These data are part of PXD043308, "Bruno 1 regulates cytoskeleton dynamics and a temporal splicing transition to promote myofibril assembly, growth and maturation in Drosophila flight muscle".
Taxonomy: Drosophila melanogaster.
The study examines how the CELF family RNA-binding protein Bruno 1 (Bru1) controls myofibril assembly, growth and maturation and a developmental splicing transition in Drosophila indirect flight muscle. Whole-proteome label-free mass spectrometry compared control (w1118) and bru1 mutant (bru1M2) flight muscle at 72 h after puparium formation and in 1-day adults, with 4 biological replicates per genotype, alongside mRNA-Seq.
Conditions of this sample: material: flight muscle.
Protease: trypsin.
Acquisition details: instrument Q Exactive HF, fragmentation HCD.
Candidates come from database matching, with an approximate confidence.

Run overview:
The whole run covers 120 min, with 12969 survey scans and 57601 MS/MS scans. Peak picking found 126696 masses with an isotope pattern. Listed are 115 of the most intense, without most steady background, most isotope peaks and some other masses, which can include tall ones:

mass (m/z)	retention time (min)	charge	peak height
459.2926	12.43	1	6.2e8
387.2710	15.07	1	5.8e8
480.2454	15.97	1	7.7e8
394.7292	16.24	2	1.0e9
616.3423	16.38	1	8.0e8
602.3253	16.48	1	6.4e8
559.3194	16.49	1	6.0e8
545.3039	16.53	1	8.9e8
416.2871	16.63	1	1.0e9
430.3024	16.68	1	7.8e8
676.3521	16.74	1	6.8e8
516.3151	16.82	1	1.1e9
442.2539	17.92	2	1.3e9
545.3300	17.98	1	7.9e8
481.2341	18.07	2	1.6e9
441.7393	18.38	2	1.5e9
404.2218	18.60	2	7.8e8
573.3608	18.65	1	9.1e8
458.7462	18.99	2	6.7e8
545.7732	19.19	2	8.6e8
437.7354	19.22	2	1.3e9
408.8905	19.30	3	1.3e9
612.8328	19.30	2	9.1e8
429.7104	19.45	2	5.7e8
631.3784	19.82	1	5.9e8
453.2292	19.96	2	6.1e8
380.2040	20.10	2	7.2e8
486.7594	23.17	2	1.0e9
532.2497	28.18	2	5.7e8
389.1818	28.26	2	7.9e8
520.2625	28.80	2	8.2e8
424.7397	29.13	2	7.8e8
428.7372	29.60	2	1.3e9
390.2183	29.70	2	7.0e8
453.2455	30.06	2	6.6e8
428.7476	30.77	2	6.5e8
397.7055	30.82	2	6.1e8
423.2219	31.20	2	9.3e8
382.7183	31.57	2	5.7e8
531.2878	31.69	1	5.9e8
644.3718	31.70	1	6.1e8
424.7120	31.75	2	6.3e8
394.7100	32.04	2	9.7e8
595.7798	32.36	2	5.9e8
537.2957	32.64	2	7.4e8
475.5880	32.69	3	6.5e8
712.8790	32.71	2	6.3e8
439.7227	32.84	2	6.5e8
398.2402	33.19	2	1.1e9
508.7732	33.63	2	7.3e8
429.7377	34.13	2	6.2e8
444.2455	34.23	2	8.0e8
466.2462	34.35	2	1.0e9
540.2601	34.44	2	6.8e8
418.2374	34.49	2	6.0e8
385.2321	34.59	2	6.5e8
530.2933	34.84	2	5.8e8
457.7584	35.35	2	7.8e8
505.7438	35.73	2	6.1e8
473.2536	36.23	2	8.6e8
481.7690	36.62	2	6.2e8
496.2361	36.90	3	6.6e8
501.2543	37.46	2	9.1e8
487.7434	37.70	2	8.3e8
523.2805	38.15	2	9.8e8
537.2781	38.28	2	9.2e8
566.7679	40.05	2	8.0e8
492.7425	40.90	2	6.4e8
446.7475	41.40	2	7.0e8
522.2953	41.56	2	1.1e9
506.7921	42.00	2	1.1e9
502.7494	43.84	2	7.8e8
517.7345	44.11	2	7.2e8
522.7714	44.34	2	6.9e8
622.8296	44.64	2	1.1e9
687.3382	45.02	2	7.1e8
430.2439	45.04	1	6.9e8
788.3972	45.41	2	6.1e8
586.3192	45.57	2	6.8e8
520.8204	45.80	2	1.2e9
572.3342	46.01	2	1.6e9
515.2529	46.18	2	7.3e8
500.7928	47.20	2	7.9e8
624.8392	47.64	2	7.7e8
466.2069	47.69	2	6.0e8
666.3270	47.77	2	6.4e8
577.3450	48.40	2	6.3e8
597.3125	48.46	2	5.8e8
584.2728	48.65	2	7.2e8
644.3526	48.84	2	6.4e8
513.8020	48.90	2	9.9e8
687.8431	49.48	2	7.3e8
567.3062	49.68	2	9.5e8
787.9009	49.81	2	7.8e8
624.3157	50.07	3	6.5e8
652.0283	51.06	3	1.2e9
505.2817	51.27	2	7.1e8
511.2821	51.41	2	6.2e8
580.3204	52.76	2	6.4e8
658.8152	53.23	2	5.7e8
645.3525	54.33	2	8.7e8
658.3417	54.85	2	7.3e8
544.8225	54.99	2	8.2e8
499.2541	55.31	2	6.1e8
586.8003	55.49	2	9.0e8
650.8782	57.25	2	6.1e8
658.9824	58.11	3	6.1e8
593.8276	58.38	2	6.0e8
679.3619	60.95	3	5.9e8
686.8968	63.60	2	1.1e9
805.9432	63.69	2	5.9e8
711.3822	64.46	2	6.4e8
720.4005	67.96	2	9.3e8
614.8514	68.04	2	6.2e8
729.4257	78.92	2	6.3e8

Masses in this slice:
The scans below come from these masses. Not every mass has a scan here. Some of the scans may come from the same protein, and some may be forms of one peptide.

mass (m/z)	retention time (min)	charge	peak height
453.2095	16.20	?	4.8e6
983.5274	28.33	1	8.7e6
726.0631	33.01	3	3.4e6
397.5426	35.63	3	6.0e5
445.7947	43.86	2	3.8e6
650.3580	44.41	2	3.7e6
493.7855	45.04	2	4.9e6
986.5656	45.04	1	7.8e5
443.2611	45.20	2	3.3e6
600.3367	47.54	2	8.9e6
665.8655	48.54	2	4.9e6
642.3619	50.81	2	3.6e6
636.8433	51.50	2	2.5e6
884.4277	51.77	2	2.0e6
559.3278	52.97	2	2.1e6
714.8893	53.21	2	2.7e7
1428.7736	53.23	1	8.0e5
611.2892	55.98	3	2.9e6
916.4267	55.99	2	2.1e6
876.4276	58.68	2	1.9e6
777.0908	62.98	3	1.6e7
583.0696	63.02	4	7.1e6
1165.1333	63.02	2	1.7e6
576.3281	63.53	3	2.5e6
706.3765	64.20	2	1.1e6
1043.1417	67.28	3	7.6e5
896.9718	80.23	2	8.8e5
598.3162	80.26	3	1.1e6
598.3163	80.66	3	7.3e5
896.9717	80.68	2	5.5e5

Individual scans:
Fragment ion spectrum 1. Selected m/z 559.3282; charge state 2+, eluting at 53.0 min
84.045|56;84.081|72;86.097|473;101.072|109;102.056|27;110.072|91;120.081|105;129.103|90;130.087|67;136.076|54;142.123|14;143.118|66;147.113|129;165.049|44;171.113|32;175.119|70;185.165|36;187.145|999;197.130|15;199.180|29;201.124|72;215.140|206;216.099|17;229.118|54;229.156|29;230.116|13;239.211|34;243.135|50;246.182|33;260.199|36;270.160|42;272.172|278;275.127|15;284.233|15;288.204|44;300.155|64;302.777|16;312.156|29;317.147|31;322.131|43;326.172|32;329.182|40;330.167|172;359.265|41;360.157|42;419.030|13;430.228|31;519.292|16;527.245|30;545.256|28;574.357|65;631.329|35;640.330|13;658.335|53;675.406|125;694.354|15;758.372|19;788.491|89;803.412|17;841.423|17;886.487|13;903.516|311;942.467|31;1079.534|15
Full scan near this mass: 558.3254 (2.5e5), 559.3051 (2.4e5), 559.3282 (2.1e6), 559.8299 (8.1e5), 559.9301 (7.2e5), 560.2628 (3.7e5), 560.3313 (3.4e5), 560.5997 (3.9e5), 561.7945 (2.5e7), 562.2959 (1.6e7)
Fragment annotation: 147.11 (y1) | 246.18 (y2) | 359.27 (y3) | 574.36 (y5) | 675.41 (y6) | 788.49 (y7) | 903.52 (y8) | 215.14 (b2) | 330.17 (b3) | 631.33 (b6) | 129.10 (y1-H2O) | 130.09 (y1-NH3) | 229.16 (y2-NH3) | 886.49 (y8-NH3) | 197.13 (b2-H2O) | 312.16 (b3-H2O) | 187.15 (a2) | 201.12 (internal LD-CO) | 216.10 (internal SQ) | 229.12 (internal LD) | 317.15 (internal TSQ) | 329.18 (internal SQL) | 430.23 (internal LTSQ) | 84.05 (immonium Q-NH3) | 84.08 (immonium K-NH3) | 86.10 (immonium L/I) | 101.07 (immonium Q)
Best hit: TLDLTSQLVK [0.99]
From: Dolichyl-diphosphooligosaccharide--protein glycosyltransferase subunit 1 (CG33303-RA, R9S0M5)

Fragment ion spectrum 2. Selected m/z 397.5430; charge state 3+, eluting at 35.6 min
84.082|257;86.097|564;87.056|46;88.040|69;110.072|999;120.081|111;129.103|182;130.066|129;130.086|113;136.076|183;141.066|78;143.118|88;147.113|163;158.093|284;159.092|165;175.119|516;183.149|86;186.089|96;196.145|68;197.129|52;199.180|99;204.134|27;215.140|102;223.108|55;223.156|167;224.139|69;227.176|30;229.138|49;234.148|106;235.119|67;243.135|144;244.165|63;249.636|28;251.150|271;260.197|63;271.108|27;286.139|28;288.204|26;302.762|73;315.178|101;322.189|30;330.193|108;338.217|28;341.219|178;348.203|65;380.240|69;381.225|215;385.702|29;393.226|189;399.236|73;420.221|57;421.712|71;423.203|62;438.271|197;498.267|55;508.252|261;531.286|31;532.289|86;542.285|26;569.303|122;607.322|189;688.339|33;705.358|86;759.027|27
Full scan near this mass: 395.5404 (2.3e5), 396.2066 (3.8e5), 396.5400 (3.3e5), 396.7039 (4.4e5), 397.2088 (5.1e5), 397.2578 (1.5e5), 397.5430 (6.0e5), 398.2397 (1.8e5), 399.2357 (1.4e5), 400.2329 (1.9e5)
Fragment annotation: 147.11 (y1) | 234.15 (y2) | 420.22 (y3) | 705.36 (y6) | 421.71 (y7++) | 235.12 (b2) | 348.20 (b3) | 243.14 (b4++) | 542.29 (b5) | 385.70 (b7++) | 129.10 (y1-H2O) | 130.09 (y1-NH3) | 330.19 (b3-H2O) | 286.14 (internal GID) | 84.08 (immonium K-NH3) | 86.10 (immonium L/I) | 88.04 (immonium D) | 110.07 (immonium H) | 159.09 (immonium W)
Best hit: HPIHGIDWSK isolated at M+1 [0.99]
From: PH-sensitive chloride channel 1, isoform N (pHCl-1, M9PI70)

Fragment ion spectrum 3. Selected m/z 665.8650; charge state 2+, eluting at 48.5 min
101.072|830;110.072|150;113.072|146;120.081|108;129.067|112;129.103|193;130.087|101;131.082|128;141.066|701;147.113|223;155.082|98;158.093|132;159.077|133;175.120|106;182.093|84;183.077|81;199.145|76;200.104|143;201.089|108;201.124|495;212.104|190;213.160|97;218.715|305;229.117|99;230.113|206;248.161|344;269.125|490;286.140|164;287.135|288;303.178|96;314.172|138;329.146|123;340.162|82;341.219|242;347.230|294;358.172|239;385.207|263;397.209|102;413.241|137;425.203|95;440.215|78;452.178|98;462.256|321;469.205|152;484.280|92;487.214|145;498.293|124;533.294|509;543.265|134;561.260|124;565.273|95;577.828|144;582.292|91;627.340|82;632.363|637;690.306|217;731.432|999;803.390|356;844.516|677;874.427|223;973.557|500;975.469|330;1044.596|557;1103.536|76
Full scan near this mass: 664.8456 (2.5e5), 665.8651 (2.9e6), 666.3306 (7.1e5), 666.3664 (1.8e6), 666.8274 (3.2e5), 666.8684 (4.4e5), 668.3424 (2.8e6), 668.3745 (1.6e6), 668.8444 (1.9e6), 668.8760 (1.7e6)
Fragment annotation: 147.11 (y1) | 248.16 (y2) | 347.23 (y3) | 462.26 (y4) | 533.29 (y5) | 632.36 (y6) | 731.43 (y7) | 844.52 (y8) | 973.56 (y9) | 1044.60 (y10) | 159.08 (b2) | 287.14 (b3) | 358.17 (b4) | 487.21 (b5) | 129.10 (y1-H2O) | 130.09 (y1-NH3) | 577.83 (y11-H2O++) | 141.07 (b2-H2O) | 269.13 (b3-H2O) | 340.16 (b4-H2O) | 469.21 (b5-H2O) | 582.29 (b6-H2O) | 131.08 (a2) | 183.08 (internal AE-H2O) | 199.15 (internal VV) | 200.10 (internal QA) | 201.09 (internal AE) | 201.12 (internal VT) | 212.10 (internal TQ-H2O) | 213.16 (internal IV) | 230.11 (internal TQ) | 286.14 (internal VAD) | 314.17 (internal AEI) | 329.15 (internal QAE) | 385.21 (internal VVAD) | 413.24 (internal AEIV) | 101.07 (immonium Q)
Best hit: GTQAEIVVADVTK [0.99]
From: RH05486p (CG3699, Q5BII6)
Probably co-isolated: DIQTALEEEQR/2 at m/z 666.33, with 175.12 (y1) | 229.12 (b2) | 303.18 (y2) | 561.26 (y4) | 690.31 (y5) | 803.39 (y6) | 874.43 (y7) | 1103.54 (y9)

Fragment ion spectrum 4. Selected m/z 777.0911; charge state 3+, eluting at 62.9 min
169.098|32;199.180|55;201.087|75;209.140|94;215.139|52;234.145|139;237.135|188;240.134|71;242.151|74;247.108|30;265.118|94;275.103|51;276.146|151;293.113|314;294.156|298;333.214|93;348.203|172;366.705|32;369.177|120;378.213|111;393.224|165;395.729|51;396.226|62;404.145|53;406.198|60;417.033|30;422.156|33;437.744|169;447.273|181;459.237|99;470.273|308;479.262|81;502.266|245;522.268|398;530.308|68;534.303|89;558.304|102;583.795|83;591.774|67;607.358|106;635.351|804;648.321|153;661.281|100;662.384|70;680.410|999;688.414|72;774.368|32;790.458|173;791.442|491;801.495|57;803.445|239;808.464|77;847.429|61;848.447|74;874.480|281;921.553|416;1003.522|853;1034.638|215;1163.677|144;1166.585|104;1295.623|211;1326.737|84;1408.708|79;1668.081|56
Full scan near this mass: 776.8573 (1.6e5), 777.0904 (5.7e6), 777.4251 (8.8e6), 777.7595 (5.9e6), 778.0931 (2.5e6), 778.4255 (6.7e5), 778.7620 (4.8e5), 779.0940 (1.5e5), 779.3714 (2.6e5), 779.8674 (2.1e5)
Fragment annotation: 234.15 (y2) | 333.21 (y3) | 470.27 (y4) | 680.41 (y6) | 808.46 (y7) | 921.55 (y8) | 1034.64 (y9) | 1163.68 (y10) | 1326.74 (y11) | 294.16 (b3) | 393.22 (b4) | 522.27 (b5) | 635.35 (b6) | 366.71 (b7++) | 803.45 (b8) | 874.48 (b9) | 437.74 (b9++) | 1003.52 (b10) | 502.27 (b10++) | 1166.59 (b11) | 583.80 (b11++) | 1295.62 (b12) | 648.32 (b12++) | 1408.71 (b13) | 790.46 (y7-H2O) | 791.44 (y7-NH3) | 395.73 (y7-H2O++) | 396.23 (y7-NH3++) | 276.15 (b3-H2O) | 607.36 (a6) | 169.10 (internal PA) | 201.09 (internal AE) | 209.14 (internal VH-CO) | 237.14 (internal VH) | 240.13 (internal PAA) | 242.15 (internal LQ) | 265.12 (internal EY-CO) | 275.10 (internal EY-H2O) | 293.11 (internal EY) | 348.20 (internal PIH) | 369.18 (internal PAAE) | 404.15 (internal EYE-H2O) | 406.20 (internal YEL) | 422.16 (internal EYE) | 447.27 (internal PIHV) | 479.26 (internal HVEI) | 534.30 (internal PIHVS) | 661.28 (internal PAAEYE)
Best hit: GVHVEIPAAEYELLQPIHVSK [0.99]
From: Electron transfer flavoprotein subunit beta (Etfb, Q8MR58)

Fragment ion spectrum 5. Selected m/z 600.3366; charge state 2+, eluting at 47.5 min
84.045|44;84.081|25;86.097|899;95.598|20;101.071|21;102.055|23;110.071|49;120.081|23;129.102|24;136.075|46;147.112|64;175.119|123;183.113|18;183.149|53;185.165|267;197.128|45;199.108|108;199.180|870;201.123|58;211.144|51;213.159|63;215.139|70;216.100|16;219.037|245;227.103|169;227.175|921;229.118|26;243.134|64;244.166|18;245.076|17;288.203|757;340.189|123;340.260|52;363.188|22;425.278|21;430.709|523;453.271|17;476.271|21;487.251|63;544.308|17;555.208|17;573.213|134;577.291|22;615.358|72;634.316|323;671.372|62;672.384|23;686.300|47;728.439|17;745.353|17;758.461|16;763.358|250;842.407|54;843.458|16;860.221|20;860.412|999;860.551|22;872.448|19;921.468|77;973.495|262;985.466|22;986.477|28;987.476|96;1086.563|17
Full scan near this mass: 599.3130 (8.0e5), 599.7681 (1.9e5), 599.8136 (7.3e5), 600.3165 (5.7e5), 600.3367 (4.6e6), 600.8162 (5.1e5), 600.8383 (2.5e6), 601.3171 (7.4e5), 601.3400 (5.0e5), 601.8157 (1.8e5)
Fragment annotation: 175.12 (y1) | 288.20 (y2) | 577.29 (y5) | 634.32 (y6) | 763.36 (y7) | 860.41 (y8) | 430.71 (y8++) | 973.50 (y9) | 487.25 (y9++) | 227.18 (b2) | 340.26 (b3) | 745.35 (y7-H2O) | 842.41 (y8-H2O) | 199.18 (a2) | 183.15 (internal LP-CO) | 199.11 (internal PE-CO) | 201.12 (internal DI-CO) | 211.14 (internal LP) | 227.10 (internal PE) | 229.12 (internal DI) | 340.19 (internal LPE) | 453.27 (internal ILPE) | 573.21 (internal PEGSSD) | 84.05 (immonium E-H2O) | 86.10 (immonium L/I) | 102.06 (immonium E)
Best hit: IILPEGSSDIR [0.99]
From: Dolichyl-diphosphooligosaccharide--protein glycosyltransferase subunit 1 (CG33303-RA, R9S0M5)

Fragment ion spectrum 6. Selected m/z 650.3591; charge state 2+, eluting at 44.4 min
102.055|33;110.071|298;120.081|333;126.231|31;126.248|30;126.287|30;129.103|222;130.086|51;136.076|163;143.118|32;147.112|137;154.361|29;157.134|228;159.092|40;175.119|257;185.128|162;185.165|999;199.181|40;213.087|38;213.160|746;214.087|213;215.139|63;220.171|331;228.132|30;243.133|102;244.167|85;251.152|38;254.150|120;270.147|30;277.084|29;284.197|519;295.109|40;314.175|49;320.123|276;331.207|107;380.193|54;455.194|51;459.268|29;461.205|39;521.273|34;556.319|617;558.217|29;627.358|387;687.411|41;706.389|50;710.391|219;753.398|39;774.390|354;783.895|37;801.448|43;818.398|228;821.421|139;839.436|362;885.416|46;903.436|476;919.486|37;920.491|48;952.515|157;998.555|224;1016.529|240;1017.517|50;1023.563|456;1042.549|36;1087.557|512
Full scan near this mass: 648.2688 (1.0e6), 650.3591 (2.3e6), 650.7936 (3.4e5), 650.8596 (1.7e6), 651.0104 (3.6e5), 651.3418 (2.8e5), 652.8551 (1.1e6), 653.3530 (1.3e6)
Fragment annotation: 175.12 (y1) | 331.21 (y3) | 459.27 (y4) | 556.32 (y5) | 627.36 (y6) | 774.39 (y7) | 903.44 (y8) | 1087.56 (y10) | 213.16 (b2) | 284.20 (b3) | 710.39 (y7-CH4SO) | 839.44 (y8-CH4SO) | 952.52 (y9-CH4SO) | 1023.56 (y10-CH4SO) | 185.17 (a2) | 157.13 (internal AL-CO) | 185.13 (internal AL) | 215.14 (internal LE-CO) | 243.13 (internal LE) | 277.08 (internal EM[Oxidation]) | 461.21 (internal ALEM[Oxidation]) | 102.06 (immonium E)
Best hit: IVALEM[Oxidation]APQGVR [0.99]
From: RH05486p (CG3699, Q5BII6)

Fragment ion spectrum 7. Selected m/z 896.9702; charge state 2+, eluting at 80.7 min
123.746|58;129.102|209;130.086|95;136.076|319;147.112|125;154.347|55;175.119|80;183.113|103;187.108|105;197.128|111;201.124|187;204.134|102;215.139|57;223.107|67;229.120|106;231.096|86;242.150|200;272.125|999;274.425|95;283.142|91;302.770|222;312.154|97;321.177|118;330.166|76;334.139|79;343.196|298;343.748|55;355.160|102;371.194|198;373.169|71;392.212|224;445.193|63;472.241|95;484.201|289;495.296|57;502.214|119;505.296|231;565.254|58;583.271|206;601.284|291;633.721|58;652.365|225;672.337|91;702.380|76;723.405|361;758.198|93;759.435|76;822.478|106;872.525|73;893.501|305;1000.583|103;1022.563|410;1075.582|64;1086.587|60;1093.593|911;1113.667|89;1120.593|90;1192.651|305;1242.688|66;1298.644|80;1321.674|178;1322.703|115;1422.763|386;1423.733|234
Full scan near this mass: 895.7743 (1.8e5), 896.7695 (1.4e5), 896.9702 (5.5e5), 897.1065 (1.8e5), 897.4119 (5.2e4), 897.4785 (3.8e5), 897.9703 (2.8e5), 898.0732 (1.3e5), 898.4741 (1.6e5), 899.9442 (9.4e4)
Fragment annotation: 147.11 (y1) | 321.18 (y3) | 392.21 (y4) | 505.30 (y5) | 652.37 (y6) | 723.41 (y7) | 822.48 (y8) | 893.50 (y9) | 1022.56 (y10) | 1093.59 (y11) | 1192.65 (y12) | 1321.67 (y13) | 1422.76 (y14) | 272.13 (b3) | 371.19 (b4) | 472.24 (b5) | 601.28 (b6) | 130.09 (y1-NH3) | 1075.58 (y11-H2O) | 583.27 (b6-H2O) | 129.10 (a2) | 343.20 (a4) | 183.11 (internal VT-H2O) | 201.12 (internal VT) | 229.12 (internal EV) | 231.10 (internal TE) | 242.15 (internal AVA) | 312.15 (internal VTE-H2O) | 330.17 (internal VTE) | 373.17 (internal GDVT) | 445.19 (internal DVTE)
Best hit: VGDVTEVAEAVAFLASSK [0.99]
From: RH05486p (CG3699, Q5BII6)

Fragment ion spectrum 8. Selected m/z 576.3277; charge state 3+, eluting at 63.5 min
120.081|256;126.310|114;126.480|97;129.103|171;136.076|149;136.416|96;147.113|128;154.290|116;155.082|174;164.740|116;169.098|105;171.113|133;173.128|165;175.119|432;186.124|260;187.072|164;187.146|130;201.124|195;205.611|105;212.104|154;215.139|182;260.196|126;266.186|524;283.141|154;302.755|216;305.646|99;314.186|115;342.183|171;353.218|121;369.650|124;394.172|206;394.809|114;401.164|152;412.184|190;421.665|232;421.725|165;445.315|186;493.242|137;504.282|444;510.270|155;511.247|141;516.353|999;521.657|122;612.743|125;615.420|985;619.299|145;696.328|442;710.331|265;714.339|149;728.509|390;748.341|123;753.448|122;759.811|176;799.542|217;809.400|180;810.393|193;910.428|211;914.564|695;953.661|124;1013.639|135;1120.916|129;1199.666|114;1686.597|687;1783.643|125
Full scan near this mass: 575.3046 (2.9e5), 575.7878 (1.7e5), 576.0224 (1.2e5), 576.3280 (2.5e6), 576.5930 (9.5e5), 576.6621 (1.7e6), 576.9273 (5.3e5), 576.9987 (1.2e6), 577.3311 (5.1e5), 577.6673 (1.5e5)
Fragment annotation: 147.11 (y1) | 260.20 (y2) | 445.32 (y3) | 516.35 (y4) | 615.42 (y5) | 728.51 (y6) | 799.54 (y7) | 914.56 (y8) | 1013.64 (y9) | 714.34 (b8) | 129.10 (y1-H2O) | 412.18 (b5-NH3) | 510.27 (b6-H2O) | 511.25 (b6-NH3) | 696.33 (b8-H2O) | 910.43 (b10-H2O)
Best hit: QAGATVADVDALVAK[Carbamidomethyl]LK [0.90]
From: Electron transfer flavoprotein subunit beta (Etfb, Q8MR58)

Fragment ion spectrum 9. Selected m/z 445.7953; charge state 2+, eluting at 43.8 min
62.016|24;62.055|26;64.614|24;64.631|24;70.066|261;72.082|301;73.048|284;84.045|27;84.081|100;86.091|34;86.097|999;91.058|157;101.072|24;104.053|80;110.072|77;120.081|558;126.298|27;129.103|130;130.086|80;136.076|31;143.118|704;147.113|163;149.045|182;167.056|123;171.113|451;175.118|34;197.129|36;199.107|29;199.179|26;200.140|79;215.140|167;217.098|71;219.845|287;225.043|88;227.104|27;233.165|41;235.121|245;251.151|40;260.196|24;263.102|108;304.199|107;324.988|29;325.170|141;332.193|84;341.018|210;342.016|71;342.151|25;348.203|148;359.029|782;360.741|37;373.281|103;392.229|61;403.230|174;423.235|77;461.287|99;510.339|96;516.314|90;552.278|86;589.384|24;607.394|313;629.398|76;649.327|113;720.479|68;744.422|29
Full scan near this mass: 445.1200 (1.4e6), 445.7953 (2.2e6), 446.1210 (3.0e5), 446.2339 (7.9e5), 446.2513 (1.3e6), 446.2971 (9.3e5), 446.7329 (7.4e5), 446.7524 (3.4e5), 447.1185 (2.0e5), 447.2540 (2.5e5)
Fragment annotation: 147.11 (y1) | 260.20 (y2) | 373.28 (y3) | 510.34 (y4) | 607.39 (y5) | 304.20 (y5++) | 720.48 (y6) | 360.74 (y6++) | 171.11 (b2) | 129.10 (y1-H2O) | 130.09 (y1-NH3) | 143.12 (a2) | 235.12 (internal PH) | 251.15 (internal HL) | 348.20 (internal LPH) | 461.29 (internal LPHL) | 70.07 (immonium P) | 72.08 (immonium V) | 84.08 (immonium K-NH3) | 86.10 (immonium L/I) | 110.07 (immonium H)
Best hit: AVLPHLLK [0.99]
From: RH05486p (CG3699, Q5BII6)

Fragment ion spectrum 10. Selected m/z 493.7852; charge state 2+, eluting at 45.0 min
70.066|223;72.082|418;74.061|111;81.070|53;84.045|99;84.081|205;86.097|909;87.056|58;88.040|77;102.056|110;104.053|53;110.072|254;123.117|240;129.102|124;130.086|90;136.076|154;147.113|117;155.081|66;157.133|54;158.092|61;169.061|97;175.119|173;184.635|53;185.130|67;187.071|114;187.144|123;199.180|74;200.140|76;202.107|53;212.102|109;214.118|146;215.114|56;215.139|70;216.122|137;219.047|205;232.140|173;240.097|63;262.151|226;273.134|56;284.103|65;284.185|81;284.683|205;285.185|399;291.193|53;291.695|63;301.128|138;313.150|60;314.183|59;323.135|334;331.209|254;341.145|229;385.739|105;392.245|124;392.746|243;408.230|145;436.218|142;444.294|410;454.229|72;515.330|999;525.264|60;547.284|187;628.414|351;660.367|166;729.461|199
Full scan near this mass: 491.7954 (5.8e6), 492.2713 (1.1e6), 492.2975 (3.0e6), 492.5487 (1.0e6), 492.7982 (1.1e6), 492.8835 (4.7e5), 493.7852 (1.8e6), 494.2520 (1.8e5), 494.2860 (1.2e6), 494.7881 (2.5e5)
Fragment annotation: 175.12 (y1) | 232.14 (y2) | 331.21 (y3) | 444.29 (y4) | 515.33 (y5) | 628.41 (y6) | 729.46 (y7) | 187.07 (b2) | 158.09 (y1-NH3) | 215.11 (y2-NH3) | 314.18 (y3-NH3) | 169.06 (b2-H2O) | 240.10 (b3-H2O) | 341.15 (b4-H2O) | 454.23 (b5-H2O) | 525.26 (b6-H2O) | 102.06 (a1) | 157.13 (internal LA-CO) | 185.13 (internal LA) | 187.14 (internal TL-CO) | 215.14 (internal TL) | 72.08 (immonium V) | 74.06 (immonium T) | 84.05 (immonium E-H2O) | 86.10 (immonium L/I)
Best hit: EGATLALVGR [0.99]
From: RH05486p (CG3699, Q5BII6)

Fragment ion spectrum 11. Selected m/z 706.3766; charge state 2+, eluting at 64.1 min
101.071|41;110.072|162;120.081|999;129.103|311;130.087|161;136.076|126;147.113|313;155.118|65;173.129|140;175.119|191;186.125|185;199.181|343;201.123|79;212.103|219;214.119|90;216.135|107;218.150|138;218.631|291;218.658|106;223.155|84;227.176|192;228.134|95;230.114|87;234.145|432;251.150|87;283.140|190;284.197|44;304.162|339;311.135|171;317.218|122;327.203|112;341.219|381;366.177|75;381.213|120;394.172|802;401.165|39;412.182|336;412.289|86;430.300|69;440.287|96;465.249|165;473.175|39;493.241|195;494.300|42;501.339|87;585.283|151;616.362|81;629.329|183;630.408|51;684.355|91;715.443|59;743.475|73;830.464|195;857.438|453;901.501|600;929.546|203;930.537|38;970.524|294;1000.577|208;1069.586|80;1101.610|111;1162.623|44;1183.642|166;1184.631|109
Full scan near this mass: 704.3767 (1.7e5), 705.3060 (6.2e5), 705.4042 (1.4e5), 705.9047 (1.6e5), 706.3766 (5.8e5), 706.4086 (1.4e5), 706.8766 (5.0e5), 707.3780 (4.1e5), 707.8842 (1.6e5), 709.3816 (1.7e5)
Fragment annotation: 147.11 (y1) | 218.15 (y2) | 317.22 (y3) | 430.30 (y4) | 501.34 (y5) | 616.36 (y6) | 715.44 (y7) | 830.46 (y8) | 901.50 (y9) | 1000.58 (y10) | 1101.61 (y11) | 311.14 (b4) | 412.18 (b5) | 129.10 (y1-H2O) | 130.09 (y1-NH3) | 201.12 (y2-NH3) | 412.29 (y4-H2O) | 394.17 (b5-H2O) | 493.24 (b6-H2O) | 212.10 (a3) | 283.14 (a4) | 230.11 (internal GAT) | 284.20 (internal ALV) | 401.17 (internal ADVD) | 101.07 (immonium Q)
Best hit: [Gln->pyro-Glu]-QAGATVADVDALVAK [0.99]
From: Electron transfer flavoprotein subunit beta (Etfb, Q8MR58)

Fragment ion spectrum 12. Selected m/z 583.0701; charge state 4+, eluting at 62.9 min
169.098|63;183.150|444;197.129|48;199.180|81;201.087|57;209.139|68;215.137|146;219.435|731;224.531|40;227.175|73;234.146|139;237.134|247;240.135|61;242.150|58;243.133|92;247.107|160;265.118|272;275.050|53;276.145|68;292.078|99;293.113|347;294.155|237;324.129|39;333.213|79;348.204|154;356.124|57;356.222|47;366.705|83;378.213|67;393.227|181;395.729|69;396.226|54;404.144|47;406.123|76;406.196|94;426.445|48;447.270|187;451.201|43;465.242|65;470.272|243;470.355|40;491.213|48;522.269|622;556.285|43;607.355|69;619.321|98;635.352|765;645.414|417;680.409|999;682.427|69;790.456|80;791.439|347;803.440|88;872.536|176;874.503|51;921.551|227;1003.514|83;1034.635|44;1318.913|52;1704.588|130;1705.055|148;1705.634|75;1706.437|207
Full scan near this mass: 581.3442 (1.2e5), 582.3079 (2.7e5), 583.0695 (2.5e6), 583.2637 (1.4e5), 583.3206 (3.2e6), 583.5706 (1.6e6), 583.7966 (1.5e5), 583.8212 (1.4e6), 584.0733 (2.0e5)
The same neutral mass as scan 4, in a different charge state and at about the same time. Recurring here: scan 4's b8, b10, y2, y3, y4, y6, y8 and y9.
Fragment annotation: 234.15 (y2) | 333.21 (y3) | 470.27 (y4) | 680.41 (y6) | 921.55 (y8) | 1034.64 (y9) | 294.16 (b3) | 393.23 (b4) | 522.27 (b5) | 635.35 (b6) | 366.71 (b7++) | 803.44 (b8) | 1003.51 (b10) | 790.46 (y7-H2O) | 791.44 (y7-NH3) | 395.73 (y7-H2O++) | 396.23 (y7-NH3++) | 276.15 (b3-H2O) | 607.36 (a6) | 169.10 (internal PA) | 199.18 (internal LL-CO) | 201.09 (internal AE) | 209.14 (internal VH-CO) | 215.14 (internal EI-CO) | 227.18 (internal LL) | 237.13 (internal VH) | 240.14 (internal PAA) | 242.15 (internal LQ) | 243.13 (internal EI) | 265.12 (internal EY-CO) | 293.11 (internal EY) | 348.20 (internal PIH) | 406.20 (internal YEL) | 447.27 (internal PIHV) | 465.24 (internal VHVE)
Best hit: GVHVEIPAAEYELLQPIHVSK [0.99]
From: Electron transfer flavoprotein subunit beta (Etfb, Q8MR58)

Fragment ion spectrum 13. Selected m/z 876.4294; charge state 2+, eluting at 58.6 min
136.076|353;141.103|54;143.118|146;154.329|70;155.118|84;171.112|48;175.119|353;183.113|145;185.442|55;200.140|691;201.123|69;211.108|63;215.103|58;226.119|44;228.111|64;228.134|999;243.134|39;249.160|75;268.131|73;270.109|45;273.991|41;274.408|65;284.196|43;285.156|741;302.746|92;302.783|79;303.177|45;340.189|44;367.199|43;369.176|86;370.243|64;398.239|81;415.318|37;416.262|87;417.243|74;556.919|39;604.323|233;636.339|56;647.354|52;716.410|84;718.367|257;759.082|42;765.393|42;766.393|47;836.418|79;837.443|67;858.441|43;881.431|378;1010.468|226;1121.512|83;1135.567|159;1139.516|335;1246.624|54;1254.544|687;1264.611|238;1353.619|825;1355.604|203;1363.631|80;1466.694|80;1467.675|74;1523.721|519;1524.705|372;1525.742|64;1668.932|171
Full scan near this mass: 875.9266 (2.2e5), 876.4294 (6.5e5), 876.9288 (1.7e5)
Fragment annotation: 175.12 (y1) | 303.18 (y2) | 416.26 (y3) | 604.32 (y5) | 718.37 (y6) | 881.43 (y7) | 1010.47 (y8) | 1139.52 (y9) | 1254.54 (y10) | 1353.62 (y11) | 1466.69 (y12) | 1523.72 (y13) | 228.13 (b2) | 285.16 (b3) | 398.24 (b4) | 1121.51 (y9-H2O) | 211.11 (b2-NH3) | 268.13 (b3-NH3) | 200.14 (a2) | 370.24 (a4) | 143.12 (internal IG-CO) | 171.11 (internal IG) | 215.10 (internal VD) | 284.20 (internal IGI) | 136.08 (immonium Y)
Best hit: NIGIVDEEYNGMLQR isolated at M+1 [0.99]
From: RH05486p (CG3699, Q5BII6)

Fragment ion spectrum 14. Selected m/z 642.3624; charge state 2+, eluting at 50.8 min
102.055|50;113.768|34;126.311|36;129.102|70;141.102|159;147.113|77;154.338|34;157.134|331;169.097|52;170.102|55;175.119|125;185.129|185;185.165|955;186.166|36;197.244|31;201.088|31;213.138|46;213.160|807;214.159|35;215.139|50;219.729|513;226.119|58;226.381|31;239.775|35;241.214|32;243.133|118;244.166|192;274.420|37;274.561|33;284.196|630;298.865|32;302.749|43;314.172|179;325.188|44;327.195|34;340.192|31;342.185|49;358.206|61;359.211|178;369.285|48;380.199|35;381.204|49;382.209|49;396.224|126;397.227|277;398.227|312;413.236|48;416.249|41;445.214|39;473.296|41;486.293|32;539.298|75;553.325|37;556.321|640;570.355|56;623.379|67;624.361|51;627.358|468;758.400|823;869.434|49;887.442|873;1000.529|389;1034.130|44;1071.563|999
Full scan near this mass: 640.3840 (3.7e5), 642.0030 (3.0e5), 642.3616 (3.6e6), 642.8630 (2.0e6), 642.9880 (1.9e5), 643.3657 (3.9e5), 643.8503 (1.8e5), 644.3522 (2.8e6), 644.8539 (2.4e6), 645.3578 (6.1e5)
Compared with scan 6, the neutral mass is about 15.99 Da lighter. Recurring here: that scan's b2, b3, y1, y5 and y6. Moved by the same mass: scan 6's y7 to 758.40, y8 to 887.44, y10 to 1071.56.
Fragment annotation: 175.12 (y1) | 556.32 (y5) | 627.36 (y6) | 758.40 (y7) | 887.44 (y8) | 1000.53 (y9) | 1071.56 (y10) | 213.16 (b2) | 284.20 (b3) | 539.30 (y5-NH3) | 869.43 (y8-H2O) | 185.17 (a2) | 141.10 (internal AP-CO) | 157.13 (internal AL-CO) | 169.10 (internal AP) | 185.13 (internal AL) | 215.14 (internal LE-CO) | 226.12 (internal PQ) | 243.13 (internal LE) | 314.17 (internal ALE) | 382.21 (internal PQGV) | 445.21 (internal ALEM) | 102.06 (immonium E)
Best hit: IVALEMAPQGVR [0.99]
From: RH05486p (CG3699, Q5BII6)

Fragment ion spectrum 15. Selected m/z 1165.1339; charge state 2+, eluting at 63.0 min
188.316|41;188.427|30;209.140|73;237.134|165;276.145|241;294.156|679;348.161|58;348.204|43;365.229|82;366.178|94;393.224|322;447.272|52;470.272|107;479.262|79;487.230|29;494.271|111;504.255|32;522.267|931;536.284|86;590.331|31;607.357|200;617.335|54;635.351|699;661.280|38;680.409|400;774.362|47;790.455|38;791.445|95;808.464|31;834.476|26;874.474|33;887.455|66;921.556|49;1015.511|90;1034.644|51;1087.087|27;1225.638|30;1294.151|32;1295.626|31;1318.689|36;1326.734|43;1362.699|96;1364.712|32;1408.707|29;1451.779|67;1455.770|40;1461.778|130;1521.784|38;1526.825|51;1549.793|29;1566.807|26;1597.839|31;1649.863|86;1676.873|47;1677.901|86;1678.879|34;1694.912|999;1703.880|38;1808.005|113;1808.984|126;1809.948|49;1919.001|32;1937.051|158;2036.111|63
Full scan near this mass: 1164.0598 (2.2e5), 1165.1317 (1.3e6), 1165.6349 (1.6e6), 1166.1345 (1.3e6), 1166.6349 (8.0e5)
Same neutral mass as scan 4, in a different charge state and at about the same time. Recurring here: scan 4's b12, b13, y4, y6, y7, y8, y9 and y11.
Fragment annotation: 470.27 (y4) | 680.41 (y6) | 808.46 (y7) | 921.56 (y8) | 1034.64 (y9) | 1326.73 (y11) | 1455.77 (y12) | 1526.83 (y13) | 1597.84 (y14) | 1694.91 (y15) | 1808.01 (y16) | 1937.05 (y17) | 2036.11 (y18) | 1087.09 (y19++) | 294.16 (b3) | 393.22 (b4) | 522.27 (b5) | 635.35 (b6) | 874.47 (b9) | 1295.63 (b12) | 1408.71 (b13) | 1521.78 (b14) | 1649.86 (b15) | 790.46 (y7-H2O) | 791.45 (y7-NH3) | 1677.90 (y15-NH3) | 1919.00 (y17-H2O) | 276.15 (b3-H2O) | 504.26 (b5-H2O) | 617.34 (b6-H2O) | 365.23 (a4) | 494.27 (a5) | 607.36 (a6) | 209.14 (internal VH-CO) | 237.13 (internal VH) | 348.20 (internal PIH) | 366.18 (internal HVE) | 447.27 (internal PIHV) | 479.26 (internal HVEI) | 661.28 (internal PAAEYE)
Best hit: GVHVEIPAAEYELLQPIHVSK [0.99]
From: Electron transfer flavoprotein subunit beta (Etfb, Q8MR58)

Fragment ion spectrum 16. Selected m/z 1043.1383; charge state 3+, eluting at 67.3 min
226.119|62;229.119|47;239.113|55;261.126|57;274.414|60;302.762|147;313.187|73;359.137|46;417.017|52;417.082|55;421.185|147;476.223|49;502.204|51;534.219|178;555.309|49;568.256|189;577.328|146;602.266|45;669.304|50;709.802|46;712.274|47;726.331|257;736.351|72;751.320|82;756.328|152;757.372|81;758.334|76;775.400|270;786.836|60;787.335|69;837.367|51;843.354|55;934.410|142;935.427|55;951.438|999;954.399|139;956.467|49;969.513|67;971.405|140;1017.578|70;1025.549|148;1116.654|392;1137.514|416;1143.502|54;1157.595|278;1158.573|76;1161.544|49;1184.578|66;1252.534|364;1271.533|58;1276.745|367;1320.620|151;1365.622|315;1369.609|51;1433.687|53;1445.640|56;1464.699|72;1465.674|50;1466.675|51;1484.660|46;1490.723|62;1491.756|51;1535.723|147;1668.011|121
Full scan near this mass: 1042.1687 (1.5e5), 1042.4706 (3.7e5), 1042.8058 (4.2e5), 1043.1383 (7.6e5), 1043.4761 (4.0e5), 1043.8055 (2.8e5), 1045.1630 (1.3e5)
Fragment annotation: 421.19 (y3) | 568.26 (y4) | 669.30 (y5) | 726.33 (y6) | 951.44 (y8) | 476.22 (y8++) | 1137.51 (y9) | 1252.53 (y10) | 1365.62 (y11) | 1464.70 (y12) | 1535.72 (y13) | 313.19 (b3) | 843.35 (b8) | 971.41 (b9) | 1143.50 (b11) | 1271.53 (b12) | 837.37 (y7-NH3) | 934.41 (y8-NH3) | 712.27 (b7-NH3) | 954.40 (b9-NH3) | 226.12 (internal PQ) | 229.12 (internal ID)
Best hit: QAIDDDANQTAQM[Oxidation]TAAVLDWPQGTFC[Carbamidomethyl]NK isolated at M+2 [0.98]
From: Electron transfer flavoprotein subunit beta (Etfb, Q8MR58)

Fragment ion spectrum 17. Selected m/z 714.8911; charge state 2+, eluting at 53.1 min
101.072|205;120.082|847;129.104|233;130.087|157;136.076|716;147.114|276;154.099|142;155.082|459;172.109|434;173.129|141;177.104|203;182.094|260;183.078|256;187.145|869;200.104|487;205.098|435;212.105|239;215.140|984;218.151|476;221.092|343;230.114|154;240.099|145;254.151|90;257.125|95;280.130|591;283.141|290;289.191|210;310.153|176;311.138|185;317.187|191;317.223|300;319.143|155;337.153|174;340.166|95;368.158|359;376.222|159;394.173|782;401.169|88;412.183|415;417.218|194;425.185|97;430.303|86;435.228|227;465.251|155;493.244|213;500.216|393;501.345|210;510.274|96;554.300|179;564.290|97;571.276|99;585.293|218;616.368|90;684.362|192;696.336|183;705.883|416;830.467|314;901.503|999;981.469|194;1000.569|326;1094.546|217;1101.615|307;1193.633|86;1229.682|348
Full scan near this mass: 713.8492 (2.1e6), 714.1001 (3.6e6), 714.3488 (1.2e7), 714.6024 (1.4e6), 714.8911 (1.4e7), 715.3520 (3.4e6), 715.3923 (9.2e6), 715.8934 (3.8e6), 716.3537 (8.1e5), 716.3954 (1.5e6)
Relative to scan 11, the neutral mass is about 17.03 Da heavier. Recurring here: that scan's y3, y4, y5, y6, y8, y9, y10 and y11.
Fragment annotation: 147.11 (y1) | 218.15 (y2) | 317.22 (y3) | 430.30 (y4) | 501.35 (y5) | 616.37 (y6) | 830.47 (y8) | 901.50 (y9) | 1000.57 (y10) | 1101.62 (y11) | 1229.68 (y13) | 200.10 (b2) | 257.13 (b3) | 129.10 (y1-H2O) | 130.09 (y1-NH3) | 182.09 (b2-H2O) | 183.08 (b2-NH3) | 240.10 (b3-NH3) | 310.15 (b4-H2O) | 311.14 (b4-NH3) | 412.18 (b5-NH3) | 510.27 (b6-H2O) | 696.34 (b8-H2O) | 981.47 (b11-H2O) | 1094.55 (b12-H2O) | 1193.63 (b13-H2O) | 101.07 (a1) | 172.11 (a2) | 705.88 (p-H2O++) | 212.11 (internal GAT-H2O) | 230.11 (internal GAT) | 401.17 (internal ADVD)
Best hit: QAGATVADVDALVAK [0.99]
From: Electron transfer flavoprotein subunit beta (Etfb, Q8MR58)

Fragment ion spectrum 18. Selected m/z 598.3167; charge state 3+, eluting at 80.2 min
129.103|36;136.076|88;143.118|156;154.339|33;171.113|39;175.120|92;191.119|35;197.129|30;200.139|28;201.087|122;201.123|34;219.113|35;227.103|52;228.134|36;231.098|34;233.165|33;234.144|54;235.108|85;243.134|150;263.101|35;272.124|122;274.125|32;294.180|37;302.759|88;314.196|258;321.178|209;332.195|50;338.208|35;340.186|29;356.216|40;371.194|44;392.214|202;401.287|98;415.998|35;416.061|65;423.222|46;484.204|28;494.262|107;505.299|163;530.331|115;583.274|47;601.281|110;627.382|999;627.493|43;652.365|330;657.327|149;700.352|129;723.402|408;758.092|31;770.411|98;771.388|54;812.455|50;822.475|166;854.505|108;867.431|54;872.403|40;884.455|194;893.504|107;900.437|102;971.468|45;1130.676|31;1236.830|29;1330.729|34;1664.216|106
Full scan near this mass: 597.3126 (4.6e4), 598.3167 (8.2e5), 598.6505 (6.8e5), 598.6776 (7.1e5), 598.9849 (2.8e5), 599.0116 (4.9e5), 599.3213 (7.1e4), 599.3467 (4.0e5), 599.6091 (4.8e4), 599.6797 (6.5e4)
The same neutral mass as scan 7, at another charge. Recurring here: that scan's b6, y3, y4, y5, y6, y7, y8 and y9.
Fragment annotation: 234.14 (y2) | 321.18 (y3) | 392.21 (y4) | 505.30 (y5) | 652.37 (y6) | 723.40 (y7) | 822.48 (y8) | 893.50 (y9) | 272.12 (b3) | 371.19 (b4) | 601.28 (b6) | 700.35 (b7) | 771.39 (b8) | 900.44 (b9) | 971.47 (b10) | 583.27 (b6-H2O) | 129.10 (a2) | 332.20 (internal AFL)
Best hit: VGDVTEVAEAVAFLASSK [0.99]
From: RH05486p (CG3699, Q5BII6)

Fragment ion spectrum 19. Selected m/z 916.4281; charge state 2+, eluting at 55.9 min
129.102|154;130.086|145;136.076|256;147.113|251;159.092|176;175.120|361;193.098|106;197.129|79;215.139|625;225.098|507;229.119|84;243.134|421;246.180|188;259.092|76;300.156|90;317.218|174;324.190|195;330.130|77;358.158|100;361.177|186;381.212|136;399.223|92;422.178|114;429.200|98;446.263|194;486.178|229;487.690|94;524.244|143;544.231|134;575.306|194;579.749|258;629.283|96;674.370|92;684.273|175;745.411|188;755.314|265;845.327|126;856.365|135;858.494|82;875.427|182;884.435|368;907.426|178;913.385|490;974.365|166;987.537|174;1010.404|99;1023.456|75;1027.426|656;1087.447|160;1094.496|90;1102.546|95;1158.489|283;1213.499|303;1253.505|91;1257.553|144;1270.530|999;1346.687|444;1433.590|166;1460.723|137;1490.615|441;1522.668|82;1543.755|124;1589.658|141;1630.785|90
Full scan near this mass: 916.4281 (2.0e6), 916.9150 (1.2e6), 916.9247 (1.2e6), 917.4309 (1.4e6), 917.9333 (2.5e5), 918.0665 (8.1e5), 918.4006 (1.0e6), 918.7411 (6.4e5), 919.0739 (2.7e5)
Fragment annotation: 147.11 (y1) | 246.18 (y2) | 317.22 (y3) | 446.26 (y4) | 575.31 (y5) | 674.37 (y6) | 745.41 (y7) | 858.49 (y8) | 987.54 (y9) | 1346.69 (y12) | 1460.72 (y13) | 225.10 (b2) | 486.18 (b4) | 845.33 (b7) | 974.37 (b8) | 487.69 (b8++) | 1087.45 (b9) | 544.23 (b9++) | 1158.49 (b10) | 579.75 (b10++) | 1257.55 (b11) | 629.28 (b11++) | 129.10 (y1-H2O) | 130.09 (y1-NH3) | 1543.76 (y14-CH4SO) | 422.18 (b4-CH4SO) | 1023.46 (b9-CH4SO) | 1094.50 (b10-CH4SO) | 884.44 (p-CH4SO++) | 907.43 (p-H2O++) | 300.16 (internal AVE) | 330.13 (internal EEA) | 429.20 (internal DEIA)
Best hit: HSM[Oxidation]NPFDEIAVEEAVK [0.99]
From: Electron transfer flavoprotein subunit beta (Etfb, Q8MR58)
Probably co-isolated: EIVGYGWNGTAC[Carbamidomethyl]YADR/2 at m/z 916.40, with 175.12 (y1) | 243.13 (b2) | 399.22 (b4) | 524.24 (y4) | 684.27 (y5) | 755.31 (y6) | 856.37 (y7) | 913.39 (y8) | 1027.43 (y9) | 1213.50 (y10) | 1270.53 (y11) | 1433.59 (y12) | 1490.62 (y13)

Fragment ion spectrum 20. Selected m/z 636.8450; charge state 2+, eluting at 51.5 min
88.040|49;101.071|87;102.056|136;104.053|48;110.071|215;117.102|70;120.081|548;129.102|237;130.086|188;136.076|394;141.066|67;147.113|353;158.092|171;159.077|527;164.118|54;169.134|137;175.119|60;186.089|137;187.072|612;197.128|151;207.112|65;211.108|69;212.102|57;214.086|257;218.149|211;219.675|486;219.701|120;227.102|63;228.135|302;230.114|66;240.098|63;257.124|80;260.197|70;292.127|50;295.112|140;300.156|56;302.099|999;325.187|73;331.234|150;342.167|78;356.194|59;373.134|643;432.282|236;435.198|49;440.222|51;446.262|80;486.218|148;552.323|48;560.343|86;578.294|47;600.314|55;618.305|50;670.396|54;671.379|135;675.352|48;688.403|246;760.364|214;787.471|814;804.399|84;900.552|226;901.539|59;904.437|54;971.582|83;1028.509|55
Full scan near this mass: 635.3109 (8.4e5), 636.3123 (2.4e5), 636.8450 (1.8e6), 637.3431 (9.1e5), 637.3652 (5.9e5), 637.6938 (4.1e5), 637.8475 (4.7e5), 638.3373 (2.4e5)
Fragment annotation: 147.11 (y1) | 218.15 (y2) | 331.23 (y3) | 432.28 (y4) | 560.34 (y5) | 688.40 (y6) | 787.47 (y7) | 900.55 (y8) | 971.58 (y9) | 187.07 (b2) | 302.10 (b3) | 373.13 (b4) | 486.22 (b5) | 129.10 (y1-H2O) | 130.09 (y1-NH3) | 670.40 (y6-H2O) | 671.38 (y6-NH3) | 88.04 (a1) | 159.08 (a2) | 212.10 (internal QT-H2O) | 228.14 (internal VQ) | 230.11 (internal QT) | 257.12 (internal QQ) | 300.16 (internal DAI) | 356.19 (internal VQQ) | 101.07 (immonium Q)
Best hit: DADAIVQQTLAK [0.99]
From: RH05486p (CG3699, Q5BII6)

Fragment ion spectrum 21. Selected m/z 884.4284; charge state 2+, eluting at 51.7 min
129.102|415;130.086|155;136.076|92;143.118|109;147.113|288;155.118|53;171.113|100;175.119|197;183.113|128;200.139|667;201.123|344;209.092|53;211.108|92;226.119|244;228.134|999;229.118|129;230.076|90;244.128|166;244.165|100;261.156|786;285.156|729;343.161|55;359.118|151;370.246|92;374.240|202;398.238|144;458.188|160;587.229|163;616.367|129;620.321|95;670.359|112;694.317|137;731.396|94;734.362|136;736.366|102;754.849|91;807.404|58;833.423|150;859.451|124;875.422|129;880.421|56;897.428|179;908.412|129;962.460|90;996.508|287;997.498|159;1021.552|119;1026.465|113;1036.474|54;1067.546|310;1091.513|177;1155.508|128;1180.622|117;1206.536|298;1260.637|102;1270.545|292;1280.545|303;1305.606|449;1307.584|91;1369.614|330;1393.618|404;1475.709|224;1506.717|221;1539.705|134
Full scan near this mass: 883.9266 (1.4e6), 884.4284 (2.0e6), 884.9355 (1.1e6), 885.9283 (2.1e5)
Fragment annotation: 175.12 (y1) | 620.32 (y5) | 734.36 (y6) | 897.43 (y7) | 1026.47 (y8) | 1155.51 (y9) | 1270.55 (y10) | 1369.61 (y11) | 1539.71 (y13) | 228.13 (b2) | 285.16 (b3) | 398.24 (b4) | 833.42 (y7-CH4SO) | 1091.51 (y9-CH4SO) | 1206.54 (y10-CH4SO) | 1305.61 (y11-CH4SO) | 1475.71 (y13-CH4SO) | 211.11 (b2-NH3) | 200.14 (a2) | 370.25 (a4) | 875.42 (p-NH3++) | 136.08 (immonium Y)
Best hit: NIGIVDEEYNGM[Oxidation]LQR isolated at M+1 [0.99]
From: RH05486p (CG3699, Q5BII6)

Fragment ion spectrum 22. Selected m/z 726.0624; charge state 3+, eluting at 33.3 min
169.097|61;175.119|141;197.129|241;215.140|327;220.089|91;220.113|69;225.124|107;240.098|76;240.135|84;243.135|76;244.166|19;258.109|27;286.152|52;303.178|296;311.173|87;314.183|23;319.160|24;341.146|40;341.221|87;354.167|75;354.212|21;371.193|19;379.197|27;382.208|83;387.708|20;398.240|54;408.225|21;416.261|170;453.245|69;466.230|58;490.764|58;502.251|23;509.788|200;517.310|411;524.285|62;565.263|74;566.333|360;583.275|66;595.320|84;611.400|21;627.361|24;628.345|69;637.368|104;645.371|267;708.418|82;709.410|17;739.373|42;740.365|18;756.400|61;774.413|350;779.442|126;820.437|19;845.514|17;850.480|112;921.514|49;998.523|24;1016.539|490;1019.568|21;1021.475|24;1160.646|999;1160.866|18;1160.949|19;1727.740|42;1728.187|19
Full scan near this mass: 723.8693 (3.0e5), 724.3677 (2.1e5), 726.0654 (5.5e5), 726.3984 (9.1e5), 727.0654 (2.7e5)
Fragment annotation: 175.12 (y1) | 627.36 (y6) | 314.18 (y6++) | 387.71 (y7++) | 371.19 (b4) | 774.41 (b14++) | 998.52 (y9-H2O)
Best hit: AALDQFTKIVALEM[Oxidation]APQGVR isolated at M+2 [0.25]
From: RH05486p (CG3699, Q5BII6), if the peptide is right

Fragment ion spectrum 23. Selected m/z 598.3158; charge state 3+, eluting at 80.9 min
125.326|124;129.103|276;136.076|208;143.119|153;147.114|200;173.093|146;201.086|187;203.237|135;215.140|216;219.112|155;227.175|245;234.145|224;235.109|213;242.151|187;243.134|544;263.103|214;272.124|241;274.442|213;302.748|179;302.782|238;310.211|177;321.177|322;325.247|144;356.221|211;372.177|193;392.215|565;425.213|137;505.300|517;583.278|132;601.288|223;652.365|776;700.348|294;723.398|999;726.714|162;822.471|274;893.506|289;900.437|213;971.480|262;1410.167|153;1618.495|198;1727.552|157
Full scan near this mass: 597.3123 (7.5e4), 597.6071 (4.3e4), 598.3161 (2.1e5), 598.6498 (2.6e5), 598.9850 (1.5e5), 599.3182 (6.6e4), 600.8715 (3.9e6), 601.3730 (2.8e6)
Same neutral mass as scan 7, at another charge and at about the same time. Recurring here: scan 7's y1, y3, y4, y5, y6, y7, y8 and y9.
Fragment annotation: 147.11 (y1) | 234.15 (y2) | 321.18 (y3) | 392.22 (y4) | 505.30 (y5) | 652.37 (y6) | 723.40 (y7) | 822.47 (y8) | 893.51 (y9) | 272.12 (b3) | 601.29 (b6) | 700.35 (b7) | 900.44 (b9) | 971.48 (b10) | 583.28 (b6-H2O) | 129.10 (a2) | 173.09 (internal AE-CO) | 201.09 (internal AE) | 219.11 (internal AF) | 242.15 (internal AVA)
Best hit: VGDVTEVAEAVAFLASSK [0.99]
From: RH05486p (CG3699, Q5BII6)

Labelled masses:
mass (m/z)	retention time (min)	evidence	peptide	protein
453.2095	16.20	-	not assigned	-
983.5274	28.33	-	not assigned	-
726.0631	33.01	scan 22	AALDQFTKIVALEM[Oxidation]APQGVR isolated at M+2 (only a guess)	RH05486p (Q5BII6), if the peptide is right
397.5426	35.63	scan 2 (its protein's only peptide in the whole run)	HPIHGIDWSK isolated at M+1	pHCl-1 (rests on one peptide)
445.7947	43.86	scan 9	AVLPHLLK	RH05486p (Q5BII6)
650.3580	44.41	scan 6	IVALEM[Oxidation]APQGVR	RH05486p (Q5BII6)
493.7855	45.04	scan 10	EGATLALVGR	RH05486p (Q5BII6)
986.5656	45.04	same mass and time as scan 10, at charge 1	EGATLALVGR	RH05486p (Q5BII6)
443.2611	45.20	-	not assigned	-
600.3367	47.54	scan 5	IILPEGSSDIR	Dolichyl-diphosphooligosaccharide--protein glycosyltransferase subunit 1 (R9S0M5)
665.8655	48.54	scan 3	GTQAEIVVADVTK	RH05486p (Q5BII6)
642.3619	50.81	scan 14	IVALEMAPQGVR	RH05486p (Q5BII6)
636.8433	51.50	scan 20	DADAIVQQTLAK	RH05486p (Q5BII6)
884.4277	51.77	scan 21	NIGIVDEEYNGM[Oxidation]LQR isolated at M+1	RH05486p (Q5BII6)
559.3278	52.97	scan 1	TLDLTSQLVK	Dolichyl-diphosphooligosaccharide--protein glycosyltransferase subunit 1 (R9S0M5)
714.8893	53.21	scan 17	QAGATVADVDALVAK	Etfb
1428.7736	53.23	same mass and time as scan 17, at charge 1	QAGATVADVDALVAK	Etfb
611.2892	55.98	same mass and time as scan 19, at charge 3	HSM[Oxidation]NPFDEIAVEEAVK	Etfb
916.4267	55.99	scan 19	HSM[Oxidation]NPFDEIAVEEAVK	Etfb
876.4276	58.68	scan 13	NIGIVDEEYNGMLQR isolated at M+1	RH05486p (Q5BII6)
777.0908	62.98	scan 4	GVHVEIPAAEYELLQPIHVSK	Etfb
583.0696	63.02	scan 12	GVHVEIPAAEYELLQPIHVSK	Etfb
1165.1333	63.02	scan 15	GVHVEIPAAEYELLQPIHVSK	Etfb
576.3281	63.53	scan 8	QAGATVADVDALVAK[Carbamidomethyl]LK	Etfb
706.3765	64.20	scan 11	[Gln->pyro-Glu]-QAGATVADVDALVAK	Etfb
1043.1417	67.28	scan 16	QAIDDDANQTAQM[Oxidation]TAAVLDWPQGTFC[Carbamidomethyl]NK isolated at M+2	Etfb
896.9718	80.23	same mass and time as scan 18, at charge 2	VGDVTEVAEAVAFLASSK	RH05486p (Q5BII6)
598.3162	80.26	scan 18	VGDVTEVAEAVAFLASSK	RH05486p (Q5BII6)
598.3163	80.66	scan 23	VGDVTEVAEAVAFLASSK	RH05486p (Q5BII6)
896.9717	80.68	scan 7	VGDVTEVAEAVAFLASSK	RH05486p (Q5BII6)

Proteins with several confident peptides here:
- Scans 1 and 5: 2 peptides of Dolichyl-diphosphooligosaccharide--protein glycosyltransferase subunit 1 (CG33303-RA, R9S0M5). These scans cover residues 47-56 and 366-376 of its 464 residues.
- Scans 3, 6, 7, 9, 10, 13, 14, 18, 20, 21 and 23: 7 peptides of RH05486p (CG3699, Q5BII6). These scans cover residues 32-41, 55-79, 123-130, 166-177, 193-207 and 217-234 of its 255 residues. Scan 22 may belong here too.
- Scans 4, 8, 11, 12, 15, 16, 17 and 19: 5 peptides of Electron transfer flavoprotein subunit beta (Etfb, Q8MR58). These scans cover residues 35-50, 85-105, 124-151 and 233-249 of its 254 residues.